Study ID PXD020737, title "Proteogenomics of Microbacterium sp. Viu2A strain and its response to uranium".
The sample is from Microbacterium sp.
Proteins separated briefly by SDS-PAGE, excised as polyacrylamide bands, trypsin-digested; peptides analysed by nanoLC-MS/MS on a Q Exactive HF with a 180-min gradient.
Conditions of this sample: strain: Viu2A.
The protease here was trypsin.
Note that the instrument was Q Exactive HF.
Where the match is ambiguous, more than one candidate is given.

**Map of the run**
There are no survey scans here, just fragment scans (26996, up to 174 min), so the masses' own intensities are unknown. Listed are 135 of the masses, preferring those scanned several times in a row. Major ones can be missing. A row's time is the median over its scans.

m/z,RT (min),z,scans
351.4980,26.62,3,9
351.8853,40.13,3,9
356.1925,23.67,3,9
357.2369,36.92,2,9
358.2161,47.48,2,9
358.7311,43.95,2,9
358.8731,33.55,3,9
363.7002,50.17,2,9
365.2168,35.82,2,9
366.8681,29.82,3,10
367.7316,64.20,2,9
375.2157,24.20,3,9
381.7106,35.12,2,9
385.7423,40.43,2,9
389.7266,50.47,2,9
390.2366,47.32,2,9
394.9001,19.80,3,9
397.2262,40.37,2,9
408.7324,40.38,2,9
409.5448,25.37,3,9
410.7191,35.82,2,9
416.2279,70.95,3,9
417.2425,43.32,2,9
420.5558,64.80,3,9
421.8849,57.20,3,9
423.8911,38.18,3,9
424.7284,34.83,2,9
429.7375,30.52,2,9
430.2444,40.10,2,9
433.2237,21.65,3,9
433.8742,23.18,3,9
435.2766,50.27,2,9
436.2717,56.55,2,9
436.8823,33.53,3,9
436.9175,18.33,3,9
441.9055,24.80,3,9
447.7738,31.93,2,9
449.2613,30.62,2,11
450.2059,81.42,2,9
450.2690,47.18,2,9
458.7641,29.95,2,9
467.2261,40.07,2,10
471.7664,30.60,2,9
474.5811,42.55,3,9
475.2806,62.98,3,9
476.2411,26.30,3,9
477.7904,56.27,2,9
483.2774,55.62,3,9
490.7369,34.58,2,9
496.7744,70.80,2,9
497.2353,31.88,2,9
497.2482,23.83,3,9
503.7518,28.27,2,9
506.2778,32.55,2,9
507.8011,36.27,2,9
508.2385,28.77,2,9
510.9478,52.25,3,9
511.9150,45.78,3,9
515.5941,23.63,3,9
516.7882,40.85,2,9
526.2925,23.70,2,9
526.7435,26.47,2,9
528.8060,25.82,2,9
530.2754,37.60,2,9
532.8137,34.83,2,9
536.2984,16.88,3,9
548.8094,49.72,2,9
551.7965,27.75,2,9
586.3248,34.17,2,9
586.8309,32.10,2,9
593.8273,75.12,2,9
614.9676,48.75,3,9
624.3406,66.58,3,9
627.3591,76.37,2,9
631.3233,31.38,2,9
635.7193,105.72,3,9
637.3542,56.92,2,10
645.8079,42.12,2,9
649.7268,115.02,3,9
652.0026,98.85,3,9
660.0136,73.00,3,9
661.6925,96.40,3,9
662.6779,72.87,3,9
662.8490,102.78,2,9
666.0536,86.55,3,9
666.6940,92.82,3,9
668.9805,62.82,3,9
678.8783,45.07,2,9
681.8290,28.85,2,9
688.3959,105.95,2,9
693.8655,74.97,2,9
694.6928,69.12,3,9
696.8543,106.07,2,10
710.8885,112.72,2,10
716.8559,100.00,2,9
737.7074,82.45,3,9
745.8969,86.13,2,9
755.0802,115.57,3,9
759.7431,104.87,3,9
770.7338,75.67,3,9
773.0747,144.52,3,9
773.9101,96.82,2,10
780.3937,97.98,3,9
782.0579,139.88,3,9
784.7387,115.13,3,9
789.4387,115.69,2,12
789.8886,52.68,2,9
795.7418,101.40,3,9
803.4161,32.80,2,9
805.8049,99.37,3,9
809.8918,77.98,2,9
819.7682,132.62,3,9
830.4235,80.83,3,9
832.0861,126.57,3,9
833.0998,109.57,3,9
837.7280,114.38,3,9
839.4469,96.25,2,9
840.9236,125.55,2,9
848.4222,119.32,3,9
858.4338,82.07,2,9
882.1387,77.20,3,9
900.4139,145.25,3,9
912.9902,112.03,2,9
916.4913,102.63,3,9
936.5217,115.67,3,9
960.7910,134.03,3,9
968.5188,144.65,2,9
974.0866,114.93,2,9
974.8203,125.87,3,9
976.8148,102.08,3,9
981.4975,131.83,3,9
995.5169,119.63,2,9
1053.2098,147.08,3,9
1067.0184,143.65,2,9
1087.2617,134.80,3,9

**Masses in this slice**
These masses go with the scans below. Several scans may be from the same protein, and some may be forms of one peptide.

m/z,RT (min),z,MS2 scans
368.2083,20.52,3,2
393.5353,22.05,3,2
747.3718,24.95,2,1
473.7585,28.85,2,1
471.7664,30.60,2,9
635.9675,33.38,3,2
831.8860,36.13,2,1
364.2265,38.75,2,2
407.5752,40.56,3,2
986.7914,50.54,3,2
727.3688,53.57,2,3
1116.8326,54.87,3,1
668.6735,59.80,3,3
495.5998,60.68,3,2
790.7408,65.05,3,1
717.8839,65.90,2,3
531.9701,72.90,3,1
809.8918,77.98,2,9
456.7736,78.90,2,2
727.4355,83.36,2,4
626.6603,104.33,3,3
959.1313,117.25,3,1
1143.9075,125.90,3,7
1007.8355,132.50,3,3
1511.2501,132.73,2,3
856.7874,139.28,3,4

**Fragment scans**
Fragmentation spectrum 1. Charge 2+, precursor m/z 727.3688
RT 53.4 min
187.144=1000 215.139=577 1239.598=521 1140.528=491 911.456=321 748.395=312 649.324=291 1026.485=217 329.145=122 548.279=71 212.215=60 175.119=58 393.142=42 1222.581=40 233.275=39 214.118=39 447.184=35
Suggested sequence: TIVNDYVTNSTAR
Conf.: 99%
Other possibilities: nothing close
Annotation:
- 175.119: y1
- 187.144: a2
- 214.118: int VN
- 215.139: b2
- 329.145: int VND
- 393.142: int NDY
- 548.279: y5
- 649.324: y6
- 748.395: y7
- 911.456: y8
- 1026.485: y9
- 1140.528: y10
- 1239.598: y11

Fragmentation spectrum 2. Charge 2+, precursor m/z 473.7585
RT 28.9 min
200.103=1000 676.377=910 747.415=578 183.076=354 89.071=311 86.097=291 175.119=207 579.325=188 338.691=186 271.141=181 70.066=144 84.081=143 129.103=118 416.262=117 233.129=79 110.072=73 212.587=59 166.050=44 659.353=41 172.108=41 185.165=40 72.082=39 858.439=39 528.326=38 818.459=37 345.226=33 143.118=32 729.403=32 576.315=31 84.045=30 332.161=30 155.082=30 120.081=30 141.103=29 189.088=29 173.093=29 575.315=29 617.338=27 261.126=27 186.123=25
Suggested sequence: AQAPYAAVR
Conf.: 99%
Other possibilities: nothing close
Annotation:
- 70.066: imm. P
- 72.082: imm. V
- 84.045: imm. Q-NH3
- 172.108: a2
- 175.119: y1
- 183.076: b2-NH3
- 200.103: b2
- 233.129: int PY-CO
- 261.126: int PY
- 271.141: b3
- 332.161: int APY
- 338.691: y6²⁺
- 345.226: y3
- 416.262: y4
- 579.325: y5
- 659.353: y6-NH3
- 676.377: y6
- 747.415: y7
- 858.439: y8-NH3

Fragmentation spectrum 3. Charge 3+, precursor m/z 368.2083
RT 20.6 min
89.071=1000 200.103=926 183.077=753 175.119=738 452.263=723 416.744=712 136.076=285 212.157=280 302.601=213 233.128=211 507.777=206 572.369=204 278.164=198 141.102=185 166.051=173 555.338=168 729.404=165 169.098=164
Relative to scan 2, the neutral mass is about 156.10 Da heavier. The peaks in common include scan 2's b2 and y1. Shifted by that mass, divided by the ion's charge: scan 2's y4 to 572.369 (y5 here), y6²⁺ to 416.744 (y7²⁺ here).
Suggested sequence: AQAPYAAVRR
Conf.: 90%
Other possibilities: nothing close
Annotation:
- 136.076: imm. Y
- 141.102: int AP-CO
- 169.098: int AP
- 175.119: y1
- 183.077: b2-NH3
- 200.103: b2
- 278.164: y7³⁺
- 416.744: y7²⁺
- 452.263: y8²⁺
- 507.777: y9-NH3²⁺
- 555.338: y5-NH3
- 572.369: y5

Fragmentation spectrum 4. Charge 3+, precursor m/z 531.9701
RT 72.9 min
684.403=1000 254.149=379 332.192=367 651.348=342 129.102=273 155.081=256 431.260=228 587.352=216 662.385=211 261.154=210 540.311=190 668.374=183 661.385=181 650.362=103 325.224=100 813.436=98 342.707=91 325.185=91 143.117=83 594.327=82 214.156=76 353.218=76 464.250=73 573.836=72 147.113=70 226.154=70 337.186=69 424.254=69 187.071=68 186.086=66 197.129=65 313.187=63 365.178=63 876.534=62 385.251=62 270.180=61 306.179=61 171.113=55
Suggested sequence: QIALNAGLEPGVVANK
Conf.: 99%
Other possibilities: nothing close
Annotation:
- 129.102: y1-H2O
- 143.117: int GL-CO
- 147.113: y1
- 155.081: int PG
- 171.113: int GL
- 186.086: int NA
- 214.156: a2
- 254.149: int PGV
- 261.154: y2
- 270.180: int VVA
- 313.187: b3
- 332.192: y3
- 342.707: y7²⁺
- 353.218: int PGVV
- 424.254: int PGVVA
- 431.260: y4
- 540.311: b5
- 587.352: y6
- 594.327: b6-NH3
- 650.362: b7-H2O
- 651.348: b7-NH3
- 668.374: b7
- 684.403: y7
- 813.436: y8

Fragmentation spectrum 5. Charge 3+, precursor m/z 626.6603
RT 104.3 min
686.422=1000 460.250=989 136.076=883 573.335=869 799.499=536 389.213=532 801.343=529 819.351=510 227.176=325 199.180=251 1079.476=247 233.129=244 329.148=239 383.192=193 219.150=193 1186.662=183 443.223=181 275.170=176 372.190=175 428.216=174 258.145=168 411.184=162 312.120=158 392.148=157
Suggested sequence: QEAVFEDPYILIANQK
Conf.: 99%
Other possibilities: nothing close
Annotation:
- 136.076: imm. Y
- 199.180: int IL-CO
- 227.176: int IL
- 258.145: y2-NH3
- 275.170: y2
- 312.120: b3-NH3
- 329.148: b3
- 372.190: y3-NH3
- 389.213: y3
- 392.148: int FED
- 411.184: b4-NH3
- 428.216: b4
- 443.223: y4-NH3
- 460.250: y4
- 573.335: y5
- 686.422: y6
- 799.499: y7
- 801.343: b7-H2O
- 819.351: b7
- 1079.476: b9

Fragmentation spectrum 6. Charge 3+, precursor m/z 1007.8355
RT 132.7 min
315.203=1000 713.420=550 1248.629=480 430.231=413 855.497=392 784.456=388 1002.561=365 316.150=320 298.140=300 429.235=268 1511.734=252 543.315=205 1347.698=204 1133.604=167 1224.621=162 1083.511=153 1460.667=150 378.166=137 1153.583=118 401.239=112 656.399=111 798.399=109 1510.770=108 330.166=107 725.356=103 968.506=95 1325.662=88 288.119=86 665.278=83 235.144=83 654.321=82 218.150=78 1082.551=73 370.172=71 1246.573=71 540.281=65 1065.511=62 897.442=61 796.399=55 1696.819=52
Suggested sequence: VSELPSGQGLNAATGEYVDMFAAGIIDPAK
Conf.: 99%
Other possibilities: nothing close
Annotation:
- 218.150: y2
- 288.119: int TGE
- 298.140: b3-H2O
- 315.203: y3
- 316.150: b3
- 330.166: int SEL
- 370.172: int PSGQ
- 378.166: int YVD
- 401.239: a4
- 429.235: b4
- 430.231: y4
- 540.281: int PSGQGL
- 543.315: y5
- 656.399: y6
- 713.420: y7
- 784.456: y8
- 798.399: b8
- 855.497: y9
- 968.506: b10
- 1002.561: y10
- 1082.551: b11
- 1133.604: y11
- 1153.583: b12
- 1224.621: b13
- 1248.629: y12
- 1325.662: b14
- 1347.698: y13
- 1510.770: y14
- 1511.734: b16
- 1696.819: y16

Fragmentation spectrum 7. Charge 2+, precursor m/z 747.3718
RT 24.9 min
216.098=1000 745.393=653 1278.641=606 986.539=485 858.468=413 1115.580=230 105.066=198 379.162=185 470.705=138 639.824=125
Suggested sequence: SQYEQLAEQNRK
Conf.: 90%
Other possibilities: nothing close
Annotation:
- 216.098: b2
- 379.162: b3
- 639.824: y10²⁺
- 745.393: y6
- 986.539: y8
- 1115.580: y9
- 1278.641: y10

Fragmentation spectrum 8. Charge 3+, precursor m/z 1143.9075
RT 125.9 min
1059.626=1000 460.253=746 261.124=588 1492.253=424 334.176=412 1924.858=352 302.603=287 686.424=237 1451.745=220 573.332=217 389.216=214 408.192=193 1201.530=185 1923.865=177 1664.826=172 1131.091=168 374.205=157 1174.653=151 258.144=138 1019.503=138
Suggested sequence: GYINPYFVTDPERQEAVFEDPYILIANQK
Conf.: 45%
Other possibilities: GYLNPYFVTDPERQEAVFEDPYILIANQK (45%)
These differ only by I and L, which have the same mass.
Annotation (first sequence):
- 258.144: y2-NH3
- 261.124: int PY
- 334.176: b3
- 389.216: y3
- 408.192: int PYF
- 460.253: y4
- 573.332: y5
- 686.424: y6
- 1059.626: y9
- 1174.653: y10

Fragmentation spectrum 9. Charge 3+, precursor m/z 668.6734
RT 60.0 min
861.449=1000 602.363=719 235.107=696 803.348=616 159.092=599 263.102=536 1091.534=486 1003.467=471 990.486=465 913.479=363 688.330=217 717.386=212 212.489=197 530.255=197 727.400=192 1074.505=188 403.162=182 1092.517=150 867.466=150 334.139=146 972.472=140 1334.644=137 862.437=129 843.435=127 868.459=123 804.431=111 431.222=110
Suggested sequence: KLLDEAGWTEGSDGIREK
Conf.: 90%
Other possibilities: nothing close
Annotation:
- 159.092: imm. W
- 431.222: y8²⁺
- 602.363: y5
- 717.386: y6
- 727.400: b7
- 804.431: y7
- 843.435: y8-H2O
- 861.449: y8
- 913.479: b8
- 972.472: y9-H2O
- 990.486: y9
- 1074.505: y10-NH3
- 1091.534: y10
- 1334.644: y12
Likely also present: DFASIDSAPEER (2+), giving b2 263.102, b3 334.139, y4 530.255, y6 688.330, y9 1003.467

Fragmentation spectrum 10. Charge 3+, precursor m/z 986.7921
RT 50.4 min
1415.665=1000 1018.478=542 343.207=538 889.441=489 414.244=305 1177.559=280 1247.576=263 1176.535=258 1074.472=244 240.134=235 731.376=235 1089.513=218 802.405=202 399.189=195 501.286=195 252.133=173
Suggested sequence: LSETQNDQSAPTAEAPAASAESATESAPAR
Conf.: 90%
Other possibilities: nothing close
Annotation:
- 240.134: int APA
- 343.207: y3
- 399.189: int PTAE
- 414.244: y4
- 501.286: y5
- 731.376: y7
- 802.405: y8
- 889.441: y9
- 1018.478: y10
- 1074.472: b10
- 1089.513: y11
- 1176.535: y12
- 1247.576: y13
- 1415.665: y15

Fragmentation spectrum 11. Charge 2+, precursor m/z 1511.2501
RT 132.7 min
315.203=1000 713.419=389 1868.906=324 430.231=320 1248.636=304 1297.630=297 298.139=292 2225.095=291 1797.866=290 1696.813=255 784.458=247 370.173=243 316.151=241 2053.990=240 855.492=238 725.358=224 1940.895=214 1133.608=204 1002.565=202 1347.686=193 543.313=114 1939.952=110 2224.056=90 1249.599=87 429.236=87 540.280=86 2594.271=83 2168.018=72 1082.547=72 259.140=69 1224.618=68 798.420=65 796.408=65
Same neutral mass as scan 6, at another charge and at about the same time. The peaks in common include scan 6's y7, y8, y9, y10, y11, y12, y13 and y16.
Suggested sequence: VSELPSGQGLNAATGEYVDMFAAGIIDPAK
Conf.: 99%
Other possibilities: nothing close
Annotation:
- 298.139: b3-H2O
- 315.203: y3
- 316.151: b3
- 370.173: int PSGQ
- 429.236: b4
- 430.231: y4
- 540.280: int PSGQGL
- 543.313: y5
- 713.419: y7
- 784.458: y8
- 855.492: y9
- 1002.565: y10
- 1082.547: b11
- 1133.608: y11
- 1224.618: b13
- 1248.636: y12
- 1347.686: y13
- 1696.813: y16
- 1797.866: y17
- 1868.906: y18
- 1939.952: y19
- 2053.990: y20
- 2224.056: y22

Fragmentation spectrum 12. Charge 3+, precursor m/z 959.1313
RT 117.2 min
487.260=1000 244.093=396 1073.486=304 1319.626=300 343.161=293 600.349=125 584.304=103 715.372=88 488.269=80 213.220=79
Suggested sequence: DQVVAALQADYPDAVFVDQDDIPGTGR
Conf.: 90%
Other possibilities: nothing close
Annotation:
- 244.093: b2
- 343.161: b3
- 487.260: y5
- 584.304: b6
- 600.349: y6
- 715.372: y7
- 1073.486: y10
- 1319.626: y12

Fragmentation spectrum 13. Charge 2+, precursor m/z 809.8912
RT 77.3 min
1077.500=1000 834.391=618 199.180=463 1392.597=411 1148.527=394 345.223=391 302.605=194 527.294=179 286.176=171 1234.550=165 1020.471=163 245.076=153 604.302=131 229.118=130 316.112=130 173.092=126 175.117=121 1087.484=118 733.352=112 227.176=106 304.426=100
Suggested sequence: LLDEAGWTEGSDGIR
Conf.: 99%
Other possibilities: nothing close
Annotation:
- 175.117: y1
- 199.180: a2
- 227.176: b2
- 229.118: int LD
- 245.076: int DE
- 316.112: int DEA
- 345.223: y3
- 604.302: y6
- 834.391: y8
- 1020.471: y9
- 1077.500: y10
- 1148.527: y11
- 1392.597: y13

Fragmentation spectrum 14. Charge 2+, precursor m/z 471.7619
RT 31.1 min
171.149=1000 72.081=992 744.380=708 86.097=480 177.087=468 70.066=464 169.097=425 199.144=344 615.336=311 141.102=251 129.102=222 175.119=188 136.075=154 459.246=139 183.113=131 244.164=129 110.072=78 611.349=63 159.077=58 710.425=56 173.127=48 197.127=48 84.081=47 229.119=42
Suggested sequence: VVEGVFHR
Conf.: 99%
Other possibilities: nothing close
Annotation:
- 72.081: imm. V
- 110.072: imm. H
- 171.149: a2
- 175.119: y1
- 199.144: b2
- 229.119: int VE
- 459.246: y3
- 615.336: y5
- 744.380: y6

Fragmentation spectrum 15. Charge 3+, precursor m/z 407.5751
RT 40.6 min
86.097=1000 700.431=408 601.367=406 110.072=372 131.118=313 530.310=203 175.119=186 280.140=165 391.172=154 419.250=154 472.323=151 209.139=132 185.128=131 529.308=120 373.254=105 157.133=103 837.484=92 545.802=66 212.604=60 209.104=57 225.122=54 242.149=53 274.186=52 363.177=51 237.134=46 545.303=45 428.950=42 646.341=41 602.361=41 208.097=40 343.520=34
Suggested sequence: LQAAHVEVVVR
Conf.: 99%
Other possibilities: nothing close
Annotation:
- 86.097: imm. L/I
- 110.072: imm. H
- 175.119: y1
- 209.104: int AH
- 209.139: int HV-CO
- 225.122: b2-NH3
- 237.134: int HV
- 242.149: b2
- 274.186: y2
- 280.140: int AAH
- 373.254: y3
- 419.250: y7²⁺
- 472.323: y4
- 545.802: y10-NH3²⁺
- 601.367: y5
- 700.431: y6
- 837.484: y7

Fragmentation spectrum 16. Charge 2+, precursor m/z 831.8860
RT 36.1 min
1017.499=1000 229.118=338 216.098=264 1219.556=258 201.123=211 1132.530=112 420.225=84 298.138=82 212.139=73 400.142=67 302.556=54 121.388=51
Suggested sequence: VESQSDPEAQTAAAMK
Conf.: 90%
Other possibilities: nothing close
Annotation:
- 201.123: a2
- 216.098: int SQ
- 229.118: b2
- 298.138: b3-H2O
- 420.225: y4
- 1017.499: y10
- 1132.530: y11
- 1219.556: y12

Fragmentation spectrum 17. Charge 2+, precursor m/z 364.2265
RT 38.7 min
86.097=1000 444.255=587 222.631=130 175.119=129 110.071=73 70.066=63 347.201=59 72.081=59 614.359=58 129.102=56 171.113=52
Suggested sequence: LGLPATR
Conf.: 99%
Other possibilities: nothing close
Annotation:
- 70.066: imm. P
- 86.097: imm. L/I
- 171.113: b2
- 175.119: y1
- 222.631: y4²⁺
- 347.201: y3
- 444.255: y4
- 614.359: y6

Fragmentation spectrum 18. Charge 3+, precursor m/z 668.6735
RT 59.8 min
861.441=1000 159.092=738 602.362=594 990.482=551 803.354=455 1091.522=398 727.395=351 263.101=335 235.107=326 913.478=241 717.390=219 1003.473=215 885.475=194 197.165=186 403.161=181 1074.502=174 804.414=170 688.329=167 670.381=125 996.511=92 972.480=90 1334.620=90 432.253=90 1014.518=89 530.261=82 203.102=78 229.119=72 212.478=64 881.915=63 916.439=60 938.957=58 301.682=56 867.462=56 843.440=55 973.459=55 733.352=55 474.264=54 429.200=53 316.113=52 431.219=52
The same precursor as scan 9 and at about the same time. Shared peaks include that scan's y5, y6, y7, y8, y8²⁺, y9, y10 and y12.
Suggested sequence: KLLDEAGWTEGSDGIREK
Conf.: 99%
Other possibilities: nothing close
Annotation:
- 159.092: imm. W
- 229.119: int LD
- 301.682: y5²⁺
- 316.113: int DEA
- 431.219: y8²⁺
- 432.253: y3
- 602.362: y5
- 670.381: b6
- 717.390: y6
- 727.395: b7
- 804.414: y7
- 843.440: y8-H2O
- 861.441: y8
- 881.915: y16²⁺
- 885.475: a8
- 913.478: b8
- 972.480: y9-H2O
- 973.459: y9-NH3
- 990.482: y9
- 996.511: b9-H2O
- 1014.518: b9
- 1074.502: y10-NH3
- 1091.522: y10
- 1334.620: y12

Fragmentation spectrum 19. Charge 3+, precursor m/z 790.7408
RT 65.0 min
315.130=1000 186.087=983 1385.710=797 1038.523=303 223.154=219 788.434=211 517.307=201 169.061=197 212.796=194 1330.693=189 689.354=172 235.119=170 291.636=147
Suggested sequence: NAEIGEGSKVPHLSYVGDATIGR
Conf.: 90%
Other possibilities: nothing close
Annotation:
- 169.061: b2-NH3
- 186.087: b2
- 235.119: int PH
- 315.130: b3
- 517.307: y5
- 689.354: y7
- 788.434: y8
- 1038.523: y10
- 1385.710: y13

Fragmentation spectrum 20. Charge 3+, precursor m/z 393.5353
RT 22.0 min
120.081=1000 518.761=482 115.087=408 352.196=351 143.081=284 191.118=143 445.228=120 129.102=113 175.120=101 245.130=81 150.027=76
Suggested sequence: AAFADAETARR
Conf.: 90%
Other possibilities: nothing close
Annotation:
- 115.087: a2
- 120.081: imm. F
- 143.081: b2
- 175.120: y1
- 352.196: y6²⁺
- 445.228: y8²⁺
- 518.761: y9²⁺

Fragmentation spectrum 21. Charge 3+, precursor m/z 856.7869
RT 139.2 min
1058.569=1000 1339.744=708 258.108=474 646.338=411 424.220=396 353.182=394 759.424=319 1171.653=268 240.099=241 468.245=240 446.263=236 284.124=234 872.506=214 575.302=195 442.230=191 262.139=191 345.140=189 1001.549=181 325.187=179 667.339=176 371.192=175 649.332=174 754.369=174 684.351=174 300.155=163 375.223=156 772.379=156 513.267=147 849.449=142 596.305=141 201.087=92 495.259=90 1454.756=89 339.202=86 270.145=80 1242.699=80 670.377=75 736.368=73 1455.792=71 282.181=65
Suggested sequence: EQIAATASISAADPAIGELIAEAIDK
Conf.: 99%
Other possibilities: nothing close
Annotation:
- 201.087: int AE
- 240.099: b2-H2O
- 258.108: b2
- 262.139: y2
- 282.181: int PAI
- 284.124: int ADP
- 300.155: int IGE
- 339.202: int PAIG
- 345.140: int SAAD
- 353.182: b3-H2O
- 371.192: b3
- 375.223: y3
- 424.220: b4-H2O
- 442.230: b4
- 446.263: y4
- 468.245: int PAIGE
- 495.259: b5-H2O
- 513.267: b5
- 575.302: y5
- 596.305: b6-H2O
- 646.338: y6
- 667.339: b7-H2O
- 670.377: y13²⁺
- 754.369: b8-H2O
- 759.424: y7
- 772.379: b8
- 872.506: y8
- 1001.549: y9
- 1058.569: y10
- 1171.653: y11
- 1242.699: y12
- 1339.744: y13
- 1454.756: y14

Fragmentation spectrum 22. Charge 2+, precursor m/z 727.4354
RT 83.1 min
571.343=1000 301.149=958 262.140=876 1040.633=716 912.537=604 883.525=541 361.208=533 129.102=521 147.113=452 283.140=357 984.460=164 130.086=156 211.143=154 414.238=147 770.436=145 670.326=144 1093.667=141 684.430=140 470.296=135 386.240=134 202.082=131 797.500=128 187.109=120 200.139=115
Suggested sequence: VSNIKDLLPIVDK
Conf.: 99%
Other possibilities: nothing close
Annotation:
- 129.102: y1-H2O
- 130.086: y1-NH3
- 147.113: y1
- 187.109: b2
- 202.082: int SN
- 211.143: int LP
- 262.140: y2
- 283.140: b3-H2O
- 301.149: b3
- 361.208: y3
- 386.240: a4
- 414.238: b4
- 470.296: int IKDL
- 571.343: y5
- 684.430: y6
- 770.436: b7
- 797.500: y7
- 883.525: b8
- 912.537: y8
- 1040.633: y9
- 1093.667: b10

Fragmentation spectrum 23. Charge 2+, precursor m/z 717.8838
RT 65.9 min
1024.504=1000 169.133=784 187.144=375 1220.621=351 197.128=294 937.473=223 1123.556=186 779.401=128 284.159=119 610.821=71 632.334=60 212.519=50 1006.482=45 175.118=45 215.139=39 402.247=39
Suggested sequence: TLPVSGTFTEVQR
Conf.: 99%
Other possibilities: nothing close
Annotation:
- 175.118: y1
- 187.144: a2
- 197.128: b2-H2O
- 215.139: b2
- 284.159: int PVS
- 402.247: y3
- 610.821: y11²⁺
- 632.334: y5
- 779.401: y6
- 937.473: y8
- 1006.482: y9-H2O
- 1024.504: y9
- 1123.556: y10
- 1220.621: y11

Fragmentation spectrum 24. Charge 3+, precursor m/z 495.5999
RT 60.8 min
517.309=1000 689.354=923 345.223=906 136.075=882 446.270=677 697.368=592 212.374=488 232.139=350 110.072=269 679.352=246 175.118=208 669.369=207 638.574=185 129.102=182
Suggested sequence: VPHLSYVGDATIGR
Conf.: 99%
Other possibilities: nothing close
Annotation:
- 110.072: imm. H
- 136.075: imm. Y
- 175.118: y1
- 232.139: y2
- 345.223: y3
- 446.270: y4
- 517.309: y5
- 669.369: a6
- 679.352: b6-H2O
- 689.354: y7
- 697.368: b6

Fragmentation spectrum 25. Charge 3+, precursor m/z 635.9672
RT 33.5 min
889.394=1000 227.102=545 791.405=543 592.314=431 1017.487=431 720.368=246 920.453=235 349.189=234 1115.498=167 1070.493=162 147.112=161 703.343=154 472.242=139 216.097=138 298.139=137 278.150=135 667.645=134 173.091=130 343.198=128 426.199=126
Suggested sequence: DKVESQSDPEAQTAAAMK
Conf.: 99%
Other possibilities: nothing close
Annotation:
- 147.112: y1
- 173.091: int TA
- 216.097: int SQ
- 227.102: b2-NH3
- 278.150: y2
- 298.139: int PEA
- 343.198: b3
- 349.189: y3
- 426.199: int PEAQ
- 472.242: b4
- 592.314: y6
- 703.343: y7-NH3
- 720.368: y7
- 791.405: y8
- 889.394: b8
- 920.453: y9
- 1017.487: y10
- 1115.498: b10

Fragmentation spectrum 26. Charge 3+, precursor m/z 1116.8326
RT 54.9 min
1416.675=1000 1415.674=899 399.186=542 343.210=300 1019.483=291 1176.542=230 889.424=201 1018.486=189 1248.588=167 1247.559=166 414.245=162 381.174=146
Compared with scan 10, the neutral mass is about 390.12 Da heavier. The peaks in common include that scan's y3, y4, y9, y10, y12 and y15.
Suggested sequence: M[+15.9949]ENLSETQNDQSAPTAEAPAASAESATESAPAR
Conf.: 60%
Other possibilities: nothing close
Annotation:
- 343.210: y3
- 399.186: int PTAE
- 414.245: y4
- 889.424: y9
- 1018.486: y10
- 1176.542: y12
- 1415.674: y15
- 1416.675: y15+i

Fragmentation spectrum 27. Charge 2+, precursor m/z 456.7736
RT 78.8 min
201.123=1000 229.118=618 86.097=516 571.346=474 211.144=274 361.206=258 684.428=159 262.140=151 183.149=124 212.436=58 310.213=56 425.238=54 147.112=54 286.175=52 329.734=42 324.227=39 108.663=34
Relative to scan 22, this peptide measures about 541.32 Da lighter. Shared peaks include scan 22's y1, y2, y3, y5 and y6. Moved by the same mass: that scan's b7 to 229.118 (b2 here).
Suggested sequence: DLLPIVDK
Conf.: 99%
Other possibilities: nothing close
Annotation:
- 86.097: imm. L/I
- 147.112: y1
- 183.149: int LP-CO
- 201.123: a2
- 211.144: int LP
- 229.118: b2
- 262.140: y2
- 286.175: y5²⁺
- 310.213: int PIV
- 324.227: int LLP
- 361.206: y3
- 425.238: int PIVD
- 571.346: y5
- 684.428: y6

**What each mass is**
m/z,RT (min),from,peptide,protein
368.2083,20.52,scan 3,AQAPYAAVRR,Xaa-Pro aminopeptidase (A0AAD3ZZT5)
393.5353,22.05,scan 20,AAFADAETARR,AAA family ATPase (A0AAD3X4P7)
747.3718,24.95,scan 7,SQYEQLAEQNRK,"KRT10 of Homo sapiens (or a close relative), a contaminant"
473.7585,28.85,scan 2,AQAPYAAVR,Xaa-Pro aminopeptidase (A0AAD3ZZT5)
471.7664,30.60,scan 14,VVEGVFHR,Xaa-Pro aminopeptidase (A0AAD3ZZT5)
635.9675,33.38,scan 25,DKVESQSDPEAQTAAAMK,ABC transporter family substrate-binding protein (A0AAD4A024)
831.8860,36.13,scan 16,VESQSDPEAQTAAAMK,ABC transporter family substrate-binding protein (A0AAD4A024)
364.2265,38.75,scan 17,LGLPATR,Hydantoinase (A0A4Y4B6H7)
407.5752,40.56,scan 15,LQAAHVEVVVR,glmU
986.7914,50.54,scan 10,LSETQNDQSAPTAEAPAASAESATESAPAR,rho
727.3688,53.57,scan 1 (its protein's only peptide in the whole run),TIVNDYVTNSTAR,Succinate dehydrogenase hydrophobic membrane anchor subunit (A0ACD4B9X7) (rests on one peptide)
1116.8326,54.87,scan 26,M[+15.9949]ENLSETQNDQSAPTAEAPAASAESATESAPAR (uncertain),"rho, if the peptide is right"
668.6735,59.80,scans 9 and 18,KLLDEAGWTEGSDGIREK,ABC transporter family substrate-binding protein (A0AAD4A024)
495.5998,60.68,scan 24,VPHLSYVGDATIGR,glmU
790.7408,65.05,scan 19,NAEIGEGSKVPHLSYVGDATIGR,glmU
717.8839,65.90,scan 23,TLPVSGTFTEVQR,Xaa-Pro aminopeptidase (A0AAD3ZZT5)
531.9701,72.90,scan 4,QIALNAGLEPGVVANK,groL
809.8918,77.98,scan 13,LLDEAGWTEGSDGIR,ABC transporter family substrate-binding protein (A0AAD4A024)
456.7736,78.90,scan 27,DLLPIVDK,groL
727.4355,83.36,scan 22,VSNIKDLLPIVDK,groL
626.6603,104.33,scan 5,QEAVFEDPYILIANQK,groL
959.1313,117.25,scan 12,DQVVAALQADYPDAVFVDQDDIPGTGR,glmU
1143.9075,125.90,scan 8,GYINPYFVTDPERQEAVFEDPYILIANQK (I or L uncertain),groL
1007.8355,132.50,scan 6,VSELPSGQGLNAATGEYVDMFAAGIIDPAK,groL
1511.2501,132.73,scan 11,VSELPSGQGLNAATGEYVDMFAAGIIDPAK,groL
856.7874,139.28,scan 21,EQIAATASISAADPAIGELIAEAIDK,groL

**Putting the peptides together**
- Scans 2, 3, 14 and 23: 4 peptides of Xaa-Pro aminopeptidase (F6W70_05575, A0AAD3ZZT5, Microbacterium maritypicum). These scans cover residues 53-62, 238-245 and 303-315 of its 473 residues.
- Scans 4, 5, 6, 8, 11, 21, 22 and 27: 7 peptides of Chaperonin GroEL (groL, A0ACD4B3T3, Microbacterium maritypicum). These scans cover residues 141-166, 196-237 and 451-496 of its 539 residues.
- Scans 9, 13, 16, 18 and 25: 4 peptides of ABC transporter family substrate-binding protein (F6W70_09620, A0AAD4A024, Microbacterium maritypicum). These scans cover residues 383-400 and 499-516 of its 569 residues.
- Scans 12, 15, 19 and 24: 4 peptides of Bifunctional protein GlmU (glmU, A0AAD3ZY69, Microbacterium maritypicum). These scans cover residues 46-56, 60-86 and 358-380 of its 476 residues.